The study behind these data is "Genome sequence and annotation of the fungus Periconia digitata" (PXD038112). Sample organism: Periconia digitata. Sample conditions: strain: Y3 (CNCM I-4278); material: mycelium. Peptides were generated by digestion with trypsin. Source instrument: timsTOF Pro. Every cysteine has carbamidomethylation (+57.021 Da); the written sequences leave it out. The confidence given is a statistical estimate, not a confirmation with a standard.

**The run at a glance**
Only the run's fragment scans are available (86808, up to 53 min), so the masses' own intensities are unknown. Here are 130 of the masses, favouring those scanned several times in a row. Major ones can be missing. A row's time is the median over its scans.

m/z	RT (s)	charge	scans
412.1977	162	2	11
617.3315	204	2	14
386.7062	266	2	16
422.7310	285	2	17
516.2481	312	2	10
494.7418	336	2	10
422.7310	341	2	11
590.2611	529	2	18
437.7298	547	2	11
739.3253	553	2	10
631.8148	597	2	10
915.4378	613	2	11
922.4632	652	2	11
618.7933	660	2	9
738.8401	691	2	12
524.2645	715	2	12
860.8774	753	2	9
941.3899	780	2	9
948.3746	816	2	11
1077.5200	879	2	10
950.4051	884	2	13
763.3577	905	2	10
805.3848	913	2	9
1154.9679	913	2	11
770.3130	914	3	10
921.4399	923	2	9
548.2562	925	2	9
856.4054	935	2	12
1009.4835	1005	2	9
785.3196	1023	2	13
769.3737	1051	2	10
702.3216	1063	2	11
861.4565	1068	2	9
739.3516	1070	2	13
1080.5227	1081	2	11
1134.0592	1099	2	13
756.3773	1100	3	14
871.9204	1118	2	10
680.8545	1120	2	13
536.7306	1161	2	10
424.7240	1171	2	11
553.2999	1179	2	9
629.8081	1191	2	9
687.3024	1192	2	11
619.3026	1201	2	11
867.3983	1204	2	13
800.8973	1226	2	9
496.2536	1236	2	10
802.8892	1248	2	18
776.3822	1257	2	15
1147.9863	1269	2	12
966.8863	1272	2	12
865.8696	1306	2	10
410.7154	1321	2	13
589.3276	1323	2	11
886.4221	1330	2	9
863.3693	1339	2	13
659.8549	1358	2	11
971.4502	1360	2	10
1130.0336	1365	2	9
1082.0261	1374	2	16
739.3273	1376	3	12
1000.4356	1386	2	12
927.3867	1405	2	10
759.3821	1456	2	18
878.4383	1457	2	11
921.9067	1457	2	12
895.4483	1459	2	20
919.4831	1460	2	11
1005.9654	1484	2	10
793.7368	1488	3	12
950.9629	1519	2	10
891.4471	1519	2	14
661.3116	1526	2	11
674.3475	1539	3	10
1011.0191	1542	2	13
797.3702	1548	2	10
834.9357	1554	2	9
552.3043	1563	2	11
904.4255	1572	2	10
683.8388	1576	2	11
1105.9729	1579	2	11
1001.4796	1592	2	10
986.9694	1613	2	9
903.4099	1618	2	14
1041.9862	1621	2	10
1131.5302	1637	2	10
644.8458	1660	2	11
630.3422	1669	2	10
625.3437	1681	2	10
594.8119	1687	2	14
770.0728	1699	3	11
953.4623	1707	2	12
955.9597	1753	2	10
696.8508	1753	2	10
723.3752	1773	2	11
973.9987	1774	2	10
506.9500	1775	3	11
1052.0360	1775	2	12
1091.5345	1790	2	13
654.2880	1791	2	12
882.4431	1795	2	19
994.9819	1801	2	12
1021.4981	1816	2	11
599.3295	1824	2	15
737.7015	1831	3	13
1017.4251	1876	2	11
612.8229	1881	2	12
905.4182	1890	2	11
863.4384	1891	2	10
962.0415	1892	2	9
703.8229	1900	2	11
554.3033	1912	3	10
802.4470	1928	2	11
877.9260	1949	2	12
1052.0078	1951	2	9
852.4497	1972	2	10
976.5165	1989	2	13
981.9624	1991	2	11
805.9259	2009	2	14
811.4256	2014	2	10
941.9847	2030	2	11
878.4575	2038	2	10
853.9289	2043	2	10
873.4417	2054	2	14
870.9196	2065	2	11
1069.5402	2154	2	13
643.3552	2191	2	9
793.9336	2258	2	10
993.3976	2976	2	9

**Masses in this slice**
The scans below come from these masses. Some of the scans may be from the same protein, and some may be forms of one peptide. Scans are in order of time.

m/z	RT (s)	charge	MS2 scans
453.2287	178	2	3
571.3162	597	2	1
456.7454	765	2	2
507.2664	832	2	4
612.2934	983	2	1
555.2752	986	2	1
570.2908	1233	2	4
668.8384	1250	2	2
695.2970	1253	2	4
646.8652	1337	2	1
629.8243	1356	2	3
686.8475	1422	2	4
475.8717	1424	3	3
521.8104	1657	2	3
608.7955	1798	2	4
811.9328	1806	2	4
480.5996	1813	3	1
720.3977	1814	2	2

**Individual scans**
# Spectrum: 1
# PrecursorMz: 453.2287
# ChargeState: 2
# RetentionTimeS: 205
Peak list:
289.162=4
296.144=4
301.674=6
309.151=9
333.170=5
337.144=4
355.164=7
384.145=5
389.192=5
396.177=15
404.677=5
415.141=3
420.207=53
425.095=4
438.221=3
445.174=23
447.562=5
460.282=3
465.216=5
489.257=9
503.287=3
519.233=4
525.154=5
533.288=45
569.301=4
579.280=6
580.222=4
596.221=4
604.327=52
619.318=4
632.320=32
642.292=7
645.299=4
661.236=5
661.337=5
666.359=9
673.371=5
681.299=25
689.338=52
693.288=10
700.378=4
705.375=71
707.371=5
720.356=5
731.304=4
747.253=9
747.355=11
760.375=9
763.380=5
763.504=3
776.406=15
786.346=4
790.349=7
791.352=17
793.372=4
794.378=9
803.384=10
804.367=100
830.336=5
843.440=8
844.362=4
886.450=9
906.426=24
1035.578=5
Peptide candidates: {"EATAISEGK": 0.90}
Peaks accounted for:
420.207 → y4
533.288 → y5
604.327 → y6
705.375 → y7
776.406 → y8

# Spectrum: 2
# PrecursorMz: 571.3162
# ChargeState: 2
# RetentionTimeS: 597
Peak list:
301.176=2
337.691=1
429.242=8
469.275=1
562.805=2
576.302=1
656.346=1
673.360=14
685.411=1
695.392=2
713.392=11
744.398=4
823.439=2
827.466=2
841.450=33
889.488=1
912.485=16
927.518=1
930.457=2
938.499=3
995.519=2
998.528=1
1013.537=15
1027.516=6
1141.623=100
Peptide candidates: {"KTAPAPFPQGK": 0.99}
Peaks accounted for:
429.242 → y4
469.275 → b5
562.805 → precursor-NH3(2+)
673.360 → y6
713.392 → b7
744.398 → y7
841.450 → y8
912.485 → y9
938.499 → b9
995.519 → b10
1013.537 → y10
1141.623 → precursor

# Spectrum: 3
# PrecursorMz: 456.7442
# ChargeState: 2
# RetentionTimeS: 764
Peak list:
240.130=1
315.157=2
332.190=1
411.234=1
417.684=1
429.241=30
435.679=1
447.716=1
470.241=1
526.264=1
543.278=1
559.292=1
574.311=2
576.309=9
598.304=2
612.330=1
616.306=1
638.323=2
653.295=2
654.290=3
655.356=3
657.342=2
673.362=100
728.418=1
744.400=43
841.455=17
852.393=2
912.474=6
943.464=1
Against scan 2, this peptide measures about 229.14 Da lighter. Recurring here: scan 2's y4, y6, y7 and y8. Shifted by that mass: that scan's b5 to 240.130 (b3 here).
Peptide candidates: {"APAPFPQGK": 0.99}
Peaks accounted for:
240.130 → b3
332.190 → y3
411.234 → y4-H2O
429.241 → y4
576.309 → y5
638.323 → int. PAPFPQ
673.362 → y6
744.400 → y7
841.455 → y8

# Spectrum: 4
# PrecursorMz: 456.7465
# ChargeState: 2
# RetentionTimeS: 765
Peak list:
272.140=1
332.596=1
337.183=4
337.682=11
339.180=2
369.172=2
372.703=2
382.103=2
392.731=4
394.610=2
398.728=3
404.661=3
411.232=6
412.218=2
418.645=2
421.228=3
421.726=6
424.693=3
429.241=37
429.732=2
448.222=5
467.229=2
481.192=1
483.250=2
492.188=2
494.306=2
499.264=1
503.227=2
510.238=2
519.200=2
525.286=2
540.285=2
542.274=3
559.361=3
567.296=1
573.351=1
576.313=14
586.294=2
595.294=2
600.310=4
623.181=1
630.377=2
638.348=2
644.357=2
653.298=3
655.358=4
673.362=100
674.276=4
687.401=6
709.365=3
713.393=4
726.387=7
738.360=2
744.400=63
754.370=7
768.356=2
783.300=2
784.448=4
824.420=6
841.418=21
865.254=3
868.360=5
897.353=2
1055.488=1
The same precursor as scan 3 and at about the same time. Shared peaks include scan 3's y4, y5, y6 and y7.
Peptide candidates: {"APAPFPQGK": 0.99}
Peaks accounted for:
337.183 → b4
372.703 → y7(2+)
411.232 → y4-H2O
412.218 → y4-NH3
421.228 → y8(2+)
429.241 → y4
576.313 → y5
673.362 → y6
709.365 → b7
744.400 → y7
824.420 → y8-NH3

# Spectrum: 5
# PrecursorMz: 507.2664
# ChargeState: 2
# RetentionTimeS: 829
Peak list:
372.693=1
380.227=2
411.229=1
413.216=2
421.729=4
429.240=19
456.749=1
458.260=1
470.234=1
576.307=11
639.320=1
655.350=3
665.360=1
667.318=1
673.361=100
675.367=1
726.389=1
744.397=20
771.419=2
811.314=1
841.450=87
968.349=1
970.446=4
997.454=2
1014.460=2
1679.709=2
Against scan 4, the neutral mass is about 101.04 Da heavier. Shared peaks include that scan's y4, y5, y6 and y7.
Peptide candidates: {"TAPAPFPQGK": 0.99}
Peaks accounted for:
411.229 → y4-H2O
413.216 → int. PAPF
429.240 → y4
456.749 → y9(2+)
470.234 → int. PFPQ
576.307 → y5
673.361 → y6
744.397 → y7
841.450 → y8

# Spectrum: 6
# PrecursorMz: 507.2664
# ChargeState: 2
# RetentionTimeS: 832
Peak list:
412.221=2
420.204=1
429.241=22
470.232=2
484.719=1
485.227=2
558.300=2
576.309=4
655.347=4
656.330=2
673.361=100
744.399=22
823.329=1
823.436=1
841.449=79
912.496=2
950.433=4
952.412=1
The same precursor as scan 5 and at about the same time. The peaks in common include scan 5's y4, y5, y6, y7 and y8.
Peptide candidates: {"TAPAPFPQGK": 0.99}
Peaks accounted for:
429.241 → y4
470.232 → int. PFPQ
576.309 → y5
656.330 → y6-NH3
673.361 → y6
744.399 → y7
841.449 → y8

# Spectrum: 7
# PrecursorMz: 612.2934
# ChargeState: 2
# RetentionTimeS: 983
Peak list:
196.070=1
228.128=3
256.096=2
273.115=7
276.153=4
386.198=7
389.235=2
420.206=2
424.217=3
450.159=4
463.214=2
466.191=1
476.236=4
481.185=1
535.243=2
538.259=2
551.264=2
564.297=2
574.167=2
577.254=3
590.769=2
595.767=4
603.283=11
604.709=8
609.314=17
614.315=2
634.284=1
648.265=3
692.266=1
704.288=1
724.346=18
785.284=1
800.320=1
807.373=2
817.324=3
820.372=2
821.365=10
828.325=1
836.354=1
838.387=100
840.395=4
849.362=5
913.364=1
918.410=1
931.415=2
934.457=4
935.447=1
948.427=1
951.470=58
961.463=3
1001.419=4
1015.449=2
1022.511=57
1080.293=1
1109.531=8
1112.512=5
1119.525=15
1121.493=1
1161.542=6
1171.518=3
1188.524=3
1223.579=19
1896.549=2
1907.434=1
Peptide candidates: {"NSAINDGYLEK": 0.99}
Peaks accounted for:
256.096 → b3-NH3
273.115 → b3
276.153 → y2
386.198 → b4
389.235 → y3
450.159 → int. NDGY
463.214 → int. GYLE
476.236 → y8(2+)
603.283 → precursor-H2O(2+)
609.314 → y5
724.346 → y6
817.324 → b8-H2O
820.372 → y7-H2O
821.365 → y7-NH3
838.387 → y7
931.415 → b9-NH3
934.457 → y8-NH3
948.427 → b9
951.470 → y8
1022.511 → y9
1109.531 → y10
1223.579 → precursor

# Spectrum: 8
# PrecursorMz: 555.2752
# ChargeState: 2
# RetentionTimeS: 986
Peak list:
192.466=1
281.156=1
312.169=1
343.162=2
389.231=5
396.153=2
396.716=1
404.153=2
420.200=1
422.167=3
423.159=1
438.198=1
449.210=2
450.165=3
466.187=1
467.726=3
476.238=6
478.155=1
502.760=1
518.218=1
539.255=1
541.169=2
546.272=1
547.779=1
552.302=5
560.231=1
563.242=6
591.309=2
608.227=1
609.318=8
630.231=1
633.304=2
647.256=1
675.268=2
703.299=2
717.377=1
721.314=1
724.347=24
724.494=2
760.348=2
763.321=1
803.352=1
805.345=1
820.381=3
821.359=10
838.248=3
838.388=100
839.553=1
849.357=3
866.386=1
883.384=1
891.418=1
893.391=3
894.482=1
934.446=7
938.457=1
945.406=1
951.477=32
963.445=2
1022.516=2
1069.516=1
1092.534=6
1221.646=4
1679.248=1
Against scan 7, this peptide measures about 114.04 Da lighter. The peaks in common include that scan's y5, y6, y7, y8, y8(2+) and y9.
Peptide candidates: {"SAINDGYLEK": 0.99}
Peaks accounted for:
343.162 → int. IND
467.726 → y8-NH3(2+)
476.238 → y8(2+)
502.760 → y9-H2O(2+)
546.272 → precursor-H2O(2+)
552.302 → y4
591.309 → y5-H2O
609.318 → y5
703.299 → b7-H2O
721.314 → b7
724.347 → y6
820.381 → y7-H2O
821.359 → y7-NH3
838.388 → y7
934.446 → y8-NH3
951.477 → y8
963.445 → b9
1022.516 → y9

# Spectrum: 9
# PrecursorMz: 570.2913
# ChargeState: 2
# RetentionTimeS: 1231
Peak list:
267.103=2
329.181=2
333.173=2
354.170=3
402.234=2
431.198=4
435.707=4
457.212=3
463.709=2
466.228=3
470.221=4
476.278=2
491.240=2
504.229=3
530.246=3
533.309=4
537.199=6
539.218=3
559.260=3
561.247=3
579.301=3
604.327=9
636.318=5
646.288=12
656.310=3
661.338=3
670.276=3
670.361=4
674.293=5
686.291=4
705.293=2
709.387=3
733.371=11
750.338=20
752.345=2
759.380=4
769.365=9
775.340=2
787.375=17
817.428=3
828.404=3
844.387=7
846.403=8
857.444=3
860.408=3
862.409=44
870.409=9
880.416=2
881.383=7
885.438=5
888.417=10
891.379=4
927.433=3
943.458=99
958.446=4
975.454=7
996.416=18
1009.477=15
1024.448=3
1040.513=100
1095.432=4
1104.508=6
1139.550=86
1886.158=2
Peptide candidates: {"VPPSISQFQH": 0.99}
Peaks accounted for:
329.181 → int. ISQ
431.198 → y3
476.278 → b5-H2O
559.260 → y4
646.288 → y5
709.387 → b7
759.380 → y6
828.404 → y7-H2O
846.403 → y7
943.458 → y8
1040.513 → y9

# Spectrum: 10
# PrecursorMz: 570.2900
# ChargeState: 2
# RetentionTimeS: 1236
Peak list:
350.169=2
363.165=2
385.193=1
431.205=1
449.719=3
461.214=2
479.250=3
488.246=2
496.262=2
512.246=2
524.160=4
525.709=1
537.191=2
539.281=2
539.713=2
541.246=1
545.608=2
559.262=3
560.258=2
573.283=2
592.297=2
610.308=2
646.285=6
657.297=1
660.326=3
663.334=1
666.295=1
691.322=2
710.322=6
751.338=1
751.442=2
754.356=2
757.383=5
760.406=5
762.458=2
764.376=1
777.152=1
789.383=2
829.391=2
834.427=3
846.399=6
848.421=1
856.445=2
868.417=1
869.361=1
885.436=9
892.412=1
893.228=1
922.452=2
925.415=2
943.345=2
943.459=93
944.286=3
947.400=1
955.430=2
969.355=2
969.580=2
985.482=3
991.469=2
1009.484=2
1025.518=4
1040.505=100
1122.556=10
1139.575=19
Same precursor as scan 9 and at about the same time. Shared peaks include scan 9's y3, y4, y5, y7, y8 and y9.
Peptide candidates: {"VPPSISQFQH": 0.99}
Peaks accounted for:
363.165 → int. SQF
431.205 → y3
512.246 → y9-NH3(2+)
541.246 → y4-H2O
559.262 → y4
646.285 → y5
660.326 → int. PSISQF
829.391 → y7-NH3
846.399 → y7
856.445 → b8
943.459 → y8
1040.505 → y9
1139.575 → precursor

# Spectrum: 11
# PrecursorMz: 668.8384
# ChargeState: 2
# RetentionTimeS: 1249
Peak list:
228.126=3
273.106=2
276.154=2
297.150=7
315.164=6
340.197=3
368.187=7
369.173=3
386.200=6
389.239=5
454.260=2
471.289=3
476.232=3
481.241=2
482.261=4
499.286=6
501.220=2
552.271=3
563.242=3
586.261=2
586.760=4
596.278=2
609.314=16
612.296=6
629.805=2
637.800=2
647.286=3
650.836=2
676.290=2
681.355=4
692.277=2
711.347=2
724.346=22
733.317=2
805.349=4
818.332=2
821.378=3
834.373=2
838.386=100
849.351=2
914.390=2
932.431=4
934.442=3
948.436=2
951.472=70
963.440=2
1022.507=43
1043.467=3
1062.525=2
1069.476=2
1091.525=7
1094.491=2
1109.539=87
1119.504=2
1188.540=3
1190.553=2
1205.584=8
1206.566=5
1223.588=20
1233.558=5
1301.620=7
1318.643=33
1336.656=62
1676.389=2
Against scan 7, the neutral mass is about 113.09 Da heavier. The peaks in common include that scan's y3, y5, y6, y7, y8, y8(2+), y9 and y10. Moved by the same mass: scan 7's b3 to 386.200 (b4 here), b4 to 499.286 (b5 here).
Peptide candidates: {"LNSAINDGYLEK": 0.99}
Peaks accounted for:
276.154 → y2
297.150 → b3-H2O
315.164 → b3
368.187 → b4-H2O
369.173 → b4-NH3
386.200 → b4
389.239 → y3
471.289 → a5
476.232 → y8(2+)
482.261 → b5-NH3
499.286 → b5
609.314 → y5
612.296 → y11(2+)
724.346 → y6
838.386 → y7
934.442 → y8-NH3
948.436 → b9
951.472 → y8
1022.507 → y9
1091.525 → y10-H2O
1109.539 → y10
1190.553 → b11
1205.584 → y11-H2O
1206.566 → y11-NH3
1223.588 → y11
1336.656 → precursor

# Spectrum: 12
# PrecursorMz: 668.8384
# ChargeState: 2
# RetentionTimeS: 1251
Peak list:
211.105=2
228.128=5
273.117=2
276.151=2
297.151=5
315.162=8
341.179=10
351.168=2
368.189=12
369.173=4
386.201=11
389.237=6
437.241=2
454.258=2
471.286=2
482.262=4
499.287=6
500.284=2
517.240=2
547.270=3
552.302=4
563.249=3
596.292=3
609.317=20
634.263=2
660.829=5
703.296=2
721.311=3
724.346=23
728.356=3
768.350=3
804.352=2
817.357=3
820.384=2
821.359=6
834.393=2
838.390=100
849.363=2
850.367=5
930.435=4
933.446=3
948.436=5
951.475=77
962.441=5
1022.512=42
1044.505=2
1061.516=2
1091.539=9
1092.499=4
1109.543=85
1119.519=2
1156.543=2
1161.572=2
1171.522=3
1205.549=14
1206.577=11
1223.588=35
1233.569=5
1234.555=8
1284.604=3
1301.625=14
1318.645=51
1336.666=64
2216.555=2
The same precursor as scan 11 and at about the same time. The peaks in common include that scan's y3, y5, y6, y7, y8, y9, y10 and y11.
Peptide candidates: {"LNSAINDGYLEK": 0.99}
Peaks accounted for:
211.105 → b2-NH3
273.117 → int. NSA
276.151 → y2
297.151 → b3-H2O
315.162 → b3
368.189 → b4-H2O
369.173 → b4-NH3
386.201 → b4
389.237 → y3
482.262 → b5-NH3
499.287 → b5
552.302 → y4
596.292 → b6-NH3
609.317 → y5
724.346 → y6
728.356 → b7
768.350 → b8-NH3
820.384 → y7-H2O
821.359 → y7-NH3
838.390 → y7
930.435 → b9-H2O
933.446 → y8-H2O
948.436 → b9
951.475 → y8
1022.512 → y9
1044.505 → b10-NH3
1061.516 → b10
1091.539 → y10-H2O
1092.499 → y10-NH3
1109.543 → y10
1206.577 → y11-NH3
1223.588 → y11
1336.666 → precursor

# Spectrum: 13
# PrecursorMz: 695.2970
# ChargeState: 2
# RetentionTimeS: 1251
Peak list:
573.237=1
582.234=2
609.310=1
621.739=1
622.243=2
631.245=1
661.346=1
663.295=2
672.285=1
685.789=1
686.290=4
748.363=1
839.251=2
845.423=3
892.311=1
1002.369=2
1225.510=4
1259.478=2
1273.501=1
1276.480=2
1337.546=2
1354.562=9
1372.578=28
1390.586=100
Peptide candidates: {"LNSAINDGYLEK with an iron(III) ion in place of three protons (+52.911 Da) (unlocalised)": 0.40}
Peaks accounted for:
686.290 → precursor-H2O(2+)
1259.478 → y11-NH3
1276.480 → y11

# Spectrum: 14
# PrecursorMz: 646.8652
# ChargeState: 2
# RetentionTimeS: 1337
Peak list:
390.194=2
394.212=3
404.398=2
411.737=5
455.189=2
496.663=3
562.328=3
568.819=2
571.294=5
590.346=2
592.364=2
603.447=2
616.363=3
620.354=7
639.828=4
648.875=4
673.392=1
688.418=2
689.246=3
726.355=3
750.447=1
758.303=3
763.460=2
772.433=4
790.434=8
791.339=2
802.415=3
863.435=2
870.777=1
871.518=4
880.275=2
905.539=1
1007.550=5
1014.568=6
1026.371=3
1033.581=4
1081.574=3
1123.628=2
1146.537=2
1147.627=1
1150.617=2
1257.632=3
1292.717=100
Peptide candidates: {"GLNHVVGLIENK": 0.55}
Peaks accounted for:
390.194 → y3
616.363 → y5
620.354 → b6
673.392 → y6
772.433 → b8-H2O
871.518 → y8
1014.568 → b10-H2O
1292.717 → precursor

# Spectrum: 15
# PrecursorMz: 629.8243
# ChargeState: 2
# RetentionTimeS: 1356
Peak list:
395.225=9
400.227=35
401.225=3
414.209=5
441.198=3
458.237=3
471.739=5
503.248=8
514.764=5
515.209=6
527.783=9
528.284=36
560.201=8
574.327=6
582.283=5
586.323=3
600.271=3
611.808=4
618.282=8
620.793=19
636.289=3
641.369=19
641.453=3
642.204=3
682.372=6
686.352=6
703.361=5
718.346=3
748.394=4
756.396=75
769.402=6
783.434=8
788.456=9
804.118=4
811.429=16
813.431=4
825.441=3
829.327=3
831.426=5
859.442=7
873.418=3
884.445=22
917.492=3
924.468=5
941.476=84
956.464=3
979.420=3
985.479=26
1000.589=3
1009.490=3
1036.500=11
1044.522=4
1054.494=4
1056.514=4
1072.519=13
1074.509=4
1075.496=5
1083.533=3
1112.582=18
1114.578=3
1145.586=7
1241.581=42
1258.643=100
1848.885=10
Peptide candidates: {"FGIGQDIQPQR": 0.99}
Peaks accounted for:
400.227 → y3
527.783 → y9(2+)
528.284 → y4
600.271 → b6-H2O
618.282 → b6
641.369 → y5
756.396 → y6
884.445 → y7
941.476 → y8
956.464 → b9
1258.643 → precursor

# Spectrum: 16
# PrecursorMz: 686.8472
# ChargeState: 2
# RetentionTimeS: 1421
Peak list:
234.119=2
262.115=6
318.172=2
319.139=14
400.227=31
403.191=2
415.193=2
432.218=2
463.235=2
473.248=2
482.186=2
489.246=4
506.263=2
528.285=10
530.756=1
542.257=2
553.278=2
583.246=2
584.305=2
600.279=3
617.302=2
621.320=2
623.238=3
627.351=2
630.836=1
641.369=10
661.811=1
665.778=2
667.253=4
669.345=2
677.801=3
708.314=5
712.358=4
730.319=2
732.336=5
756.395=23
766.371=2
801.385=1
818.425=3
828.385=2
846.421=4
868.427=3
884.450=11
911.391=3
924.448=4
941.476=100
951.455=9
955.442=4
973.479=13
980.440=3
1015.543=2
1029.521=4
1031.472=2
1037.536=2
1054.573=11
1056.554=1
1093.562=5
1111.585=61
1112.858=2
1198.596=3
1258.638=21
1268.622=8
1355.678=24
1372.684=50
Relative to scan 15, the neutral mass is about 114.05 Da heavier. Shared peaks include scan 15's y3, y4, y5, y6, y7 and y8. Shifted by that mass: scan 15's b6 to 732.336 (b7 here).
Peptide candidates: {"NFGIGQDIQPQR": 0.99}
Peaks accounted for:
262.115 → b2
319.139 → b3
400.227 → y3
415.193 → b4-NH3
432.218 → b4
489.246 → b5
528.285 → y4
600.279 → b6-NH3
617.302 → b6
621.320 → y11-NH3(2+)
641.369 → y5
732.336 → b7
756.395 → y6
828.385 → b8-NH3
884.450 → y7
924.448 → y8-NH3
941.476 → y8
973.479 → b9
1037.536 → y9-NH3
1054.573 → y9
1093.562 → y10-H2O
1111.585 → y10
1198.596 → b11
1258.638 → y11
1372.684 → precursor

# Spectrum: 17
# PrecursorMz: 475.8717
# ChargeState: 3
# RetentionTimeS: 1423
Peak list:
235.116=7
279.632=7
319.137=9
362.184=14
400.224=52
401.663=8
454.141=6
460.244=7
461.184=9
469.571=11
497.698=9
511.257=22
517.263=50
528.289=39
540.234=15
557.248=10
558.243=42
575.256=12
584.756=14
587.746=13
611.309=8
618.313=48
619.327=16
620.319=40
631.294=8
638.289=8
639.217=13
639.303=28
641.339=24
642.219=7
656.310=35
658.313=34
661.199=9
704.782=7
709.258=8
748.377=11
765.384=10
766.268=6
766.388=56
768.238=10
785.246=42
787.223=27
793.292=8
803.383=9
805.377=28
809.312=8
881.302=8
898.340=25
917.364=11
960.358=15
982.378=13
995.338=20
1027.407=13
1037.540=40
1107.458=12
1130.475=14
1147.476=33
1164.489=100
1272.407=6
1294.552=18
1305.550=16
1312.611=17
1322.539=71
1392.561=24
Against scan 16, the neutral mass is about 52.91 Da heavier. The peaks in common include that scan's b3, y3 and y4. Shifted by that mass: scan 16's b7 to 785.246, y6 to 809.312, y10 to 1164.489.
Peptide candidates: {"NFGIGQDIQPQR with an iron(III) ion in place of three protons (+52.911 Da); the site is not settled": 0.90}
Peaks accounted for:
319.137 → b3
400.224 → y3
497.698 → y8(2+)
511.257 → y4-NH3
528.289 → y4
785.246 → b7
809.312 → y6
881.302 → b8-NH3
898.340 → b8
1107.458 → y9
1147.476 → y10-NH3
1164.489 → y10
1294.552 → y11-NH3

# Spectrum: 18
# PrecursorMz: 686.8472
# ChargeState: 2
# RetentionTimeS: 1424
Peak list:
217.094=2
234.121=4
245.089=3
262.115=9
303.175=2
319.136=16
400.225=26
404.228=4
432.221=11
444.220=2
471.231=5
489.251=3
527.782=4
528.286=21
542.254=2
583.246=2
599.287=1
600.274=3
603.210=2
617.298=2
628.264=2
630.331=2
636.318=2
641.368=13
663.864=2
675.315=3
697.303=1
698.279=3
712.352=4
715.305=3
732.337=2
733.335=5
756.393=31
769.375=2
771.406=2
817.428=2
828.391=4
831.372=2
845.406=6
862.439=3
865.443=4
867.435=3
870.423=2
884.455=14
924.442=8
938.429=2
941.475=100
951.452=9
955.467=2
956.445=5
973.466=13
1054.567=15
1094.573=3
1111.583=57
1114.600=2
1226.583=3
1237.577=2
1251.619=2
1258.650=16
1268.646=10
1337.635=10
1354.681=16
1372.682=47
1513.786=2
The same precursor as scan 16 and at about the same time. Recurring here: scan 16's y4, y5, y6, y7, y8, y9, y10 and y11.
Peptide candidates: {"NFGIGQDIQPQR": 0.99}
Peaks accounted for:
234.121 → a2
245.089 → b2-NH3
262.115 → b2
303.175 → y2
319.136 → b3
400.225 → y3
404.228 → a4
432.221 → b4
471.231 → b5-H2O
489.251 → b5
527.782 → y9(2+)
528.286 → y4
599.287 → b6-H2O
600.274 → b6-NH3
617.298 → b6
641.368 → y5
715.305 → b7-NH3
732.337 → b7
756.393 → y6
828.391 → b8-NH3
845.406 → b8
867.435 → y7-NH3
884.455 → y7
924.442 → y8-NH3
941.475 → y8
955.467 → b9-H2O
956.445 → b9-NH3
973.466 → b9
1054.567 → y9
1094.573 → y10-NH3
1111.583 → y10
1258.650 → y11
1372.682 → precursor

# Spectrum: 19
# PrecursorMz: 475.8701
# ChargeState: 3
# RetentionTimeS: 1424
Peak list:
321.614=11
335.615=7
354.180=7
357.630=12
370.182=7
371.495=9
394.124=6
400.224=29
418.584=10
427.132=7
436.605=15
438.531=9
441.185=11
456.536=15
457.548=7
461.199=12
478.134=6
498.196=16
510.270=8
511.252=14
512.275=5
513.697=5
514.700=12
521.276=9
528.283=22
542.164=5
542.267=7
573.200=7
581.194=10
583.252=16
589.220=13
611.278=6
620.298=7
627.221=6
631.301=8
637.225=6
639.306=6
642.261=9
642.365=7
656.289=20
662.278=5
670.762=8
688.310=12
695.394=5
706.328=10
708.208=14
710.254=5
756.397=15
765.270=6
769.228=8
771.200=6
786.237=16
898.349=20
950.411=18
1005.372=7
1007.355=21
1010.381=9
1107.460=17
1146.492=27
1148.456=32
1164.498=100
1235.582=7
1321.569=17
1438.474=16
The same neutral mass and time as scan 17, whose b8, y3, y4, y9 and y10 recur. So it is probably the same peptide, though this scan can't settle it alone.
Peptide candidates: no confident match

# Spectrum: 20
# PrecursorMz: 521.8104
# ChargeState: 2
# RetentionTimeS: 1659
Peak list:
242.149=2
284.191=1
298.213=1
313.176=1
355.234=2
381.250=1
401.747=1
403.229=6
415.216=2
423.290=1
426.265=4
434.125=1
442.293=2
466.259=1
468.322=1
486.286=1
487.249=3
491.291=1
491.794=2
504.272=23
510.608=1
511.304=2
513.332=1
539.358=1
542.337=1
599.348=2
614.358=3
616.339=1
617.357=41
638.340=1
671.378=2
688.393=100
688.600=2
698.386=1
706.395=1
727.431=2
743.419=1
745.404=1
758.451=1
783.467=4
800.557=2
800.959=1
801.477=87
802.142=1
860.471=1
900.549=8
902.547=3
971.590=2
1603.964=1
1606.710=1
Peptide candidates: {"AAVLALTEVR": 0.99}
Peaks accounted for:
242.149 → b3
298.213 → int. LAL
355.234 → b4
403.229 → y3
415.216 → int. ALTE
426.265 → b5
487.249 → y4-NH3
504.272 → y4
539.358 → b6
599.348 → y5-H2O
617.357 → y5
671.378 → y6-NH3
688.393 → y6
783.467 → y7-H2O
801.477 → y7
900.549 → y8
971.590 → y9

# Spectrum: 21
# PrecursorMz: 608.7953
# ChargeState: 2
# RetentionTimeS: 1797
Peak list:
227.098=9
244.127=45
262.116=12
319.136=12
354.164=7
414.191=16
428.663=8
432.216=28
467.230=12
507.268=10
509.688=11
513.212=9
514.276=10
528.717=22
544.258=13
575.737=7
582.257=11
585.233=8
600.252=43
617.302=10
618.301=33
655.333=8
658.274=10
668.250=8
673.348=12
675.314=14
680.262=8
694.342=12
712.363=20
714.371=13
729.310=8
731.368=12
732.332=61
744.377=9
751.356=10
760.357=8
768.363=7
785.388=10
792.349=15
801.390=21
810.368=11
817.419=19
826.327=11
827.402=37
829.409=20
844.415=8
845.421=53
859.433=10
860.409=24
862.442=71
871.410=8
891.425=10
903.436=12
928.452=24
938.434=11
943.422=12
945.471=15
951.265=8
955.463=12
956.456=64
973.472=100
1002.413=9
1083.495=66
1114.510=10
Against scan 16, this peptide measures about 156.10 Da lighter. Shared peaks include scan 16's b2, b3, b4, b6, b7 and b9. Shifted by that mass: scan 16's y3 to 244.127 (y2 here), y8 to 785.388 (y7 here).
Peptide candidates: {"NFGIGQDIQPQ": 0.99}
Peaks accounted for:
244.127 → y2
262.116 → b2
319.136 → b3
432.216 → b4
617.302 → b6
732.332 → b7
768.363 → y7-NH3
785.388 → y7
817.419 → a8
827.402 → b8-H2O
845.421 → b8
945.471 → a9
955.463 → b9-H2O
956.456 → b9-NH3
973.472 → b9

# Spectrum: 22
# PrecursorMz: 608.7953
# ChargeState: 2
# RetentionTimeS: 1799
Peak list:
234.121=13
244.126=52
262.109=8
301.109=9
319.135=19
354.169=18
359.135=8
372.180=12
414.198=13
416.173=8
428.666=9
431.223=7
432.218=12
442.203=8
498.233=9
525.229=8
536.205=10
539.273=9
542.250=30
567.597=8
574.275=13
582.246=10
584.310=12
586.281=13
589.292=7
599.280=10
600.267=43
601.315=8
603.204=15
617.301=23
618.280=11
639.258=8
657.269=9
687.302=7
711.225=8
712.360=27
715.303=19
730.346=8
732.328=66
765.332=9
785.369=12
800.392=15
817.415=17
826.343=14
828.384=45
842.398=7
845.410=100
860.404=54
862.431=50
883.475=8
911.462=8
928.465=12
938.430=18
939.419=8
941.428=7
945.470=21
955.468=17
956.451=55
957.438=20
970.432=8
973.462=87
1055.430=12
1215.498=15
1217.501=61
The same precursor as scan 21 and at about the same time. Shared peaks include scan 21's b3, b4, b6, b7, b8, b9 and y2.
Peptide candidates: {"NFGIGQDIQPQ": 0.99}
Peaks accounted for:
234.121 → a2
244.126 → y2
301.109 → int. GQD
319.135 → b3
372.180 → y3
432.218 → b4
599.280 → b6-H2O
600.267 → b6-NH3
617.301 → b6
715.303 → b7-NH3
732.328 → b7
785.369 → y7
817.415 → a8
828.384 → b8-NH3
845.410 → b8
938.430 → y9-NH3
945.470 → a9
955.468 → y9
956.451 → b9-NH3
973.462 → b9

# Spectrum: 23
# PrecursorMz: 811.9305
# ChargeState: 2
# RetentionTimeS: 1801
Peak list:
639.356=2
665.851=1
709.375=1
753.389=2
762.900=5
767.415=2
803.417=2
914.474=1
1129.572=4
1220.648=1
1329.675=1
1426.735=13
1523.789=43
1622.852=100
Relative to scan 9, this peptide measures about 483.28 Da heavier. The peaks in common include scan 9's b7. Shifted by that mass: scan 9's y3 to 914.474 (y7 here), y5 to 1129.572 (y9 here), y7 to 1329.675 (y11 here), y8 to 1426.735 (y12 here), y9 to 1523.789 (y13 here).
Peptide candidates: {"VPPSISQFQHVLDR": 0.99}
Peaks accounted for:
639.356 → y5
709.375 → b7
753.389 → y13-H2O(2+)
767.415 → y6
803.417 → precursor-NH3(2+)
914.474 → y7
1129.572 → y9
1220.648 → b11
1329.675 → y11
1426.735 → y12
1523.789 → y13
1622.852 → precursor

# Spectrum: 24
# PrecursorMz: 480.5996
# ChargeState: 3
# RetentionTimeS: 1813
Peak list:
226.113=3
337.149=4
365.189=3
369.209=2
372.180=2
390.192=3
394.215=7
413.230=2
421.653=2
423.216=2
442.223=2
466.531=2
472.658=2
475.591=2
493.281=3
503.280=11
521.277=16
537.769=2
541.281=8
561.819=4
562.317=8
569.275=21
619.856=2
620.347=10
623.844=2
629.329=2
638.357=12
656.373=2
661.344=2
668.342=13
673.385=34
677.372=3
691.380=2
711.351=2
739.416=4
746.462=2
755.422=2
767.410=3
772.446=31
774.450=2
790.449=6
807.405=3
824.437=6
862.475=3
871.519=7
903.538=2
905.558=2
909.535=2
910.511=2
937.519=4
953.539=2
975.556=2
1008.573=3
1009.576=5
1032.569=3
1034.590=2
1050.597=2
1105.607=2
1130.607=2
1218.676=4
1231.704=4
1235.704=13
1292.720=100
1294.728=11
Peptide candidates: {"FGLNHVVGLIENK": 0.99}
Peaks accounted for:
365.189 → int. LNH
372.180 → y3-H2O
390.192 → y3
503.280 → y4
541.281 → a5
561.819 → y10(2+)
569.275 → b5
638.357 → y12-NH3(2+)
668.342 → b6
673.385 → y6
739.416 → a7
755.422 → y7-NH3
767.410 → b7
772.446 → y7
807.405 → b8-NH3
824.437 → b8
871.519 → y8
937.519 → b9
1008.573 → y9
1032.569 → b10-H2O
1050.597 → b10
1105.607 → y10-NH3
1218.676 → y11-NH3
1235.704 → y11
1292.720 → y12

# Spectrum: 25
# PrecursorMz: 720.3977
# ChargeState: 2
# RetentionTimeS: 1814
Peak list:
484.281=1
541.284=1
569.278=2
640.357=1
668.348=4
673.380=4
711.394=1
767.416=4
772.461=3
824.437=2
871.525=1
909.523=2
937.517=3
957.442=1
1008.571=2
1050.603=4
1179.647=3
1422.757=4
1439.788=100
Same neutral mass as scan 24, in a different charge state and at about the same time. The peaks in common include that scan's b7, b8, b9, b10, y6, y7, y8 and y9.
Peptide candidates: {"FGLNHVVGLIENK": 0.99}
Peaks accounted for:
541.284 → a5
569.278 → b5
640.357 → a6
668.348 → b6
673.380 → y6
711.394 → precursor-H2O(2+)
767.416 → b7
772.461 → y7
824.437 → b8
871.525 → y8
909.523 → a9
937.517 → b9
1008.571 → y9
1050.603 → b10
1179.647 → b11
1439.788 → precursor

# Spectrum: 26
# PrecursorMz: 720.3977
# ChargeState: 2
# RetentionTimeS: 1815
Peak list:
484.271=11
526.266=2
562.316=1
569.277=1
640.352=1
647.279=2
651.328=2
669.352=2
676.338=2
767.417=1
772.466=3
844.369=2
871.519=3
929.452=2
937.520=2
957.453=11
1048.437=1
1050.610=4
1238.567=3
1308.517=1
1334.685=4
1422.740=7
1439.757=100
Same precursor as scan 25 and at about the same time. Shared peaks include that scan's b5, b7, b9, b10, y7 and y8.
Peptide candidates: {"FGLNHVVGLIENK": 0.90}
Peaks accounted for:
569.277 → b5
651.328 → b6-NH3
767.417 → b7
772.466 → y7
871.519 → y8
937.520 → b9
1050.610 → b10

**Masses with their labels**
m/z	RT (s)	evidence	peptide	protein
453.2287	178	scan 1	EATAISEGK	60S ribosomal protein L8 (A0A9W4U784)
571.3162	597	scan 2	KTAPAPFPQGK	60S ribosomal protein L8 (A0A9W4U784)
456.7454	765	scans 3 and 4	APAPFPQGK	60S ribosomal protein L8 (A0A9W4U784)
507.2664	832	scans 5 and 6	TAPAPFPQGK	60S ribosomal protein L8 (A0A9W4U784)
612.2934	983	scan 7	NSAINDGYLEK	60S ribosomal protein L8 (A0A9W4U784)
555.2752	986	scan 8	SAINDGYLEK	60S ribosomal protein L8 (A0A9W4U784)
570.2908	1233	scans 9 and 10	VPPSISQFQH	60S ribosomal protein L8 (A0A9W4U784)
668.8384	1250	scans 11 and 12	LNSAINDGYLEK	60S ribosomal protein L8 (A0A9W4U784)
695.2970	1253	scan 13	LNSAINDGYLEK plus an iron(III) ion in place of three protons (+52.911 Da), site not determined (only a guess)	60S ribosomal protein L8 (A0A9W4U784), if the peptide is right
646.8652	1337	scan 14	GLNHVVGLIENK (uncertain)	60S ribosomal protein L8 (A0A9W4U784), if the peptide is right
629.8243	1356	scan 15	FGIGQDIQPQR	60S ribosomal protein L8 (A0A9W4U784)
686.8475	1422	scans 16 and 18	NFGIGQDIQPQR	60S ribosomal protein L8 (A0A9W4U784)
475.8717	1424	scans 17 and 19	NFGIGQDIQPQR plus an iron(III) ion in place of three protons (+52.911 Da), site not determined	60S ribosomal protein L8 (A0A9W4U784)
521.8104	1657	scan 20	AAVLALTEVR	60S ribosomal protein L8 (A0A9W4U784)
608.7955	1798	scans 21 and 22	NFGIGQDIQPQ	60S ribosomal protein L8 (A0A9W4U784)
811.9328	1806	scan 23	VPPSISQFQHVLDR	60S ribosomal protein L8 (A0A9W4U784)
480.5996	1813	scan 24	FGLNHVVGLIENK	60S ribosomal protein L8 (A0A9W4U784)
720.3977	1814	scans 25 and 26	FGLNHVVGLIENK	60S ribosomal protein L8 (A0A9W4U784)

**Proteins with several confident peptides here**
- Scans 1, 2, 3, 4, 5, 6, 7, 8, 9, 10, 11, 12, 15, 16, 17, 18, 20, 21, 22, 23, 24, 25 and 26: 14 peptides of 60S ribosomal protein L8 (PDIGIT_LOCUS3758, A0A9W4U784). These scans cover residues 14-24, 42-53, 80-93, 121-129, 143-155, 204-213 and 223-234 of its 268 residues. Scans 13 and 14 may belong here too.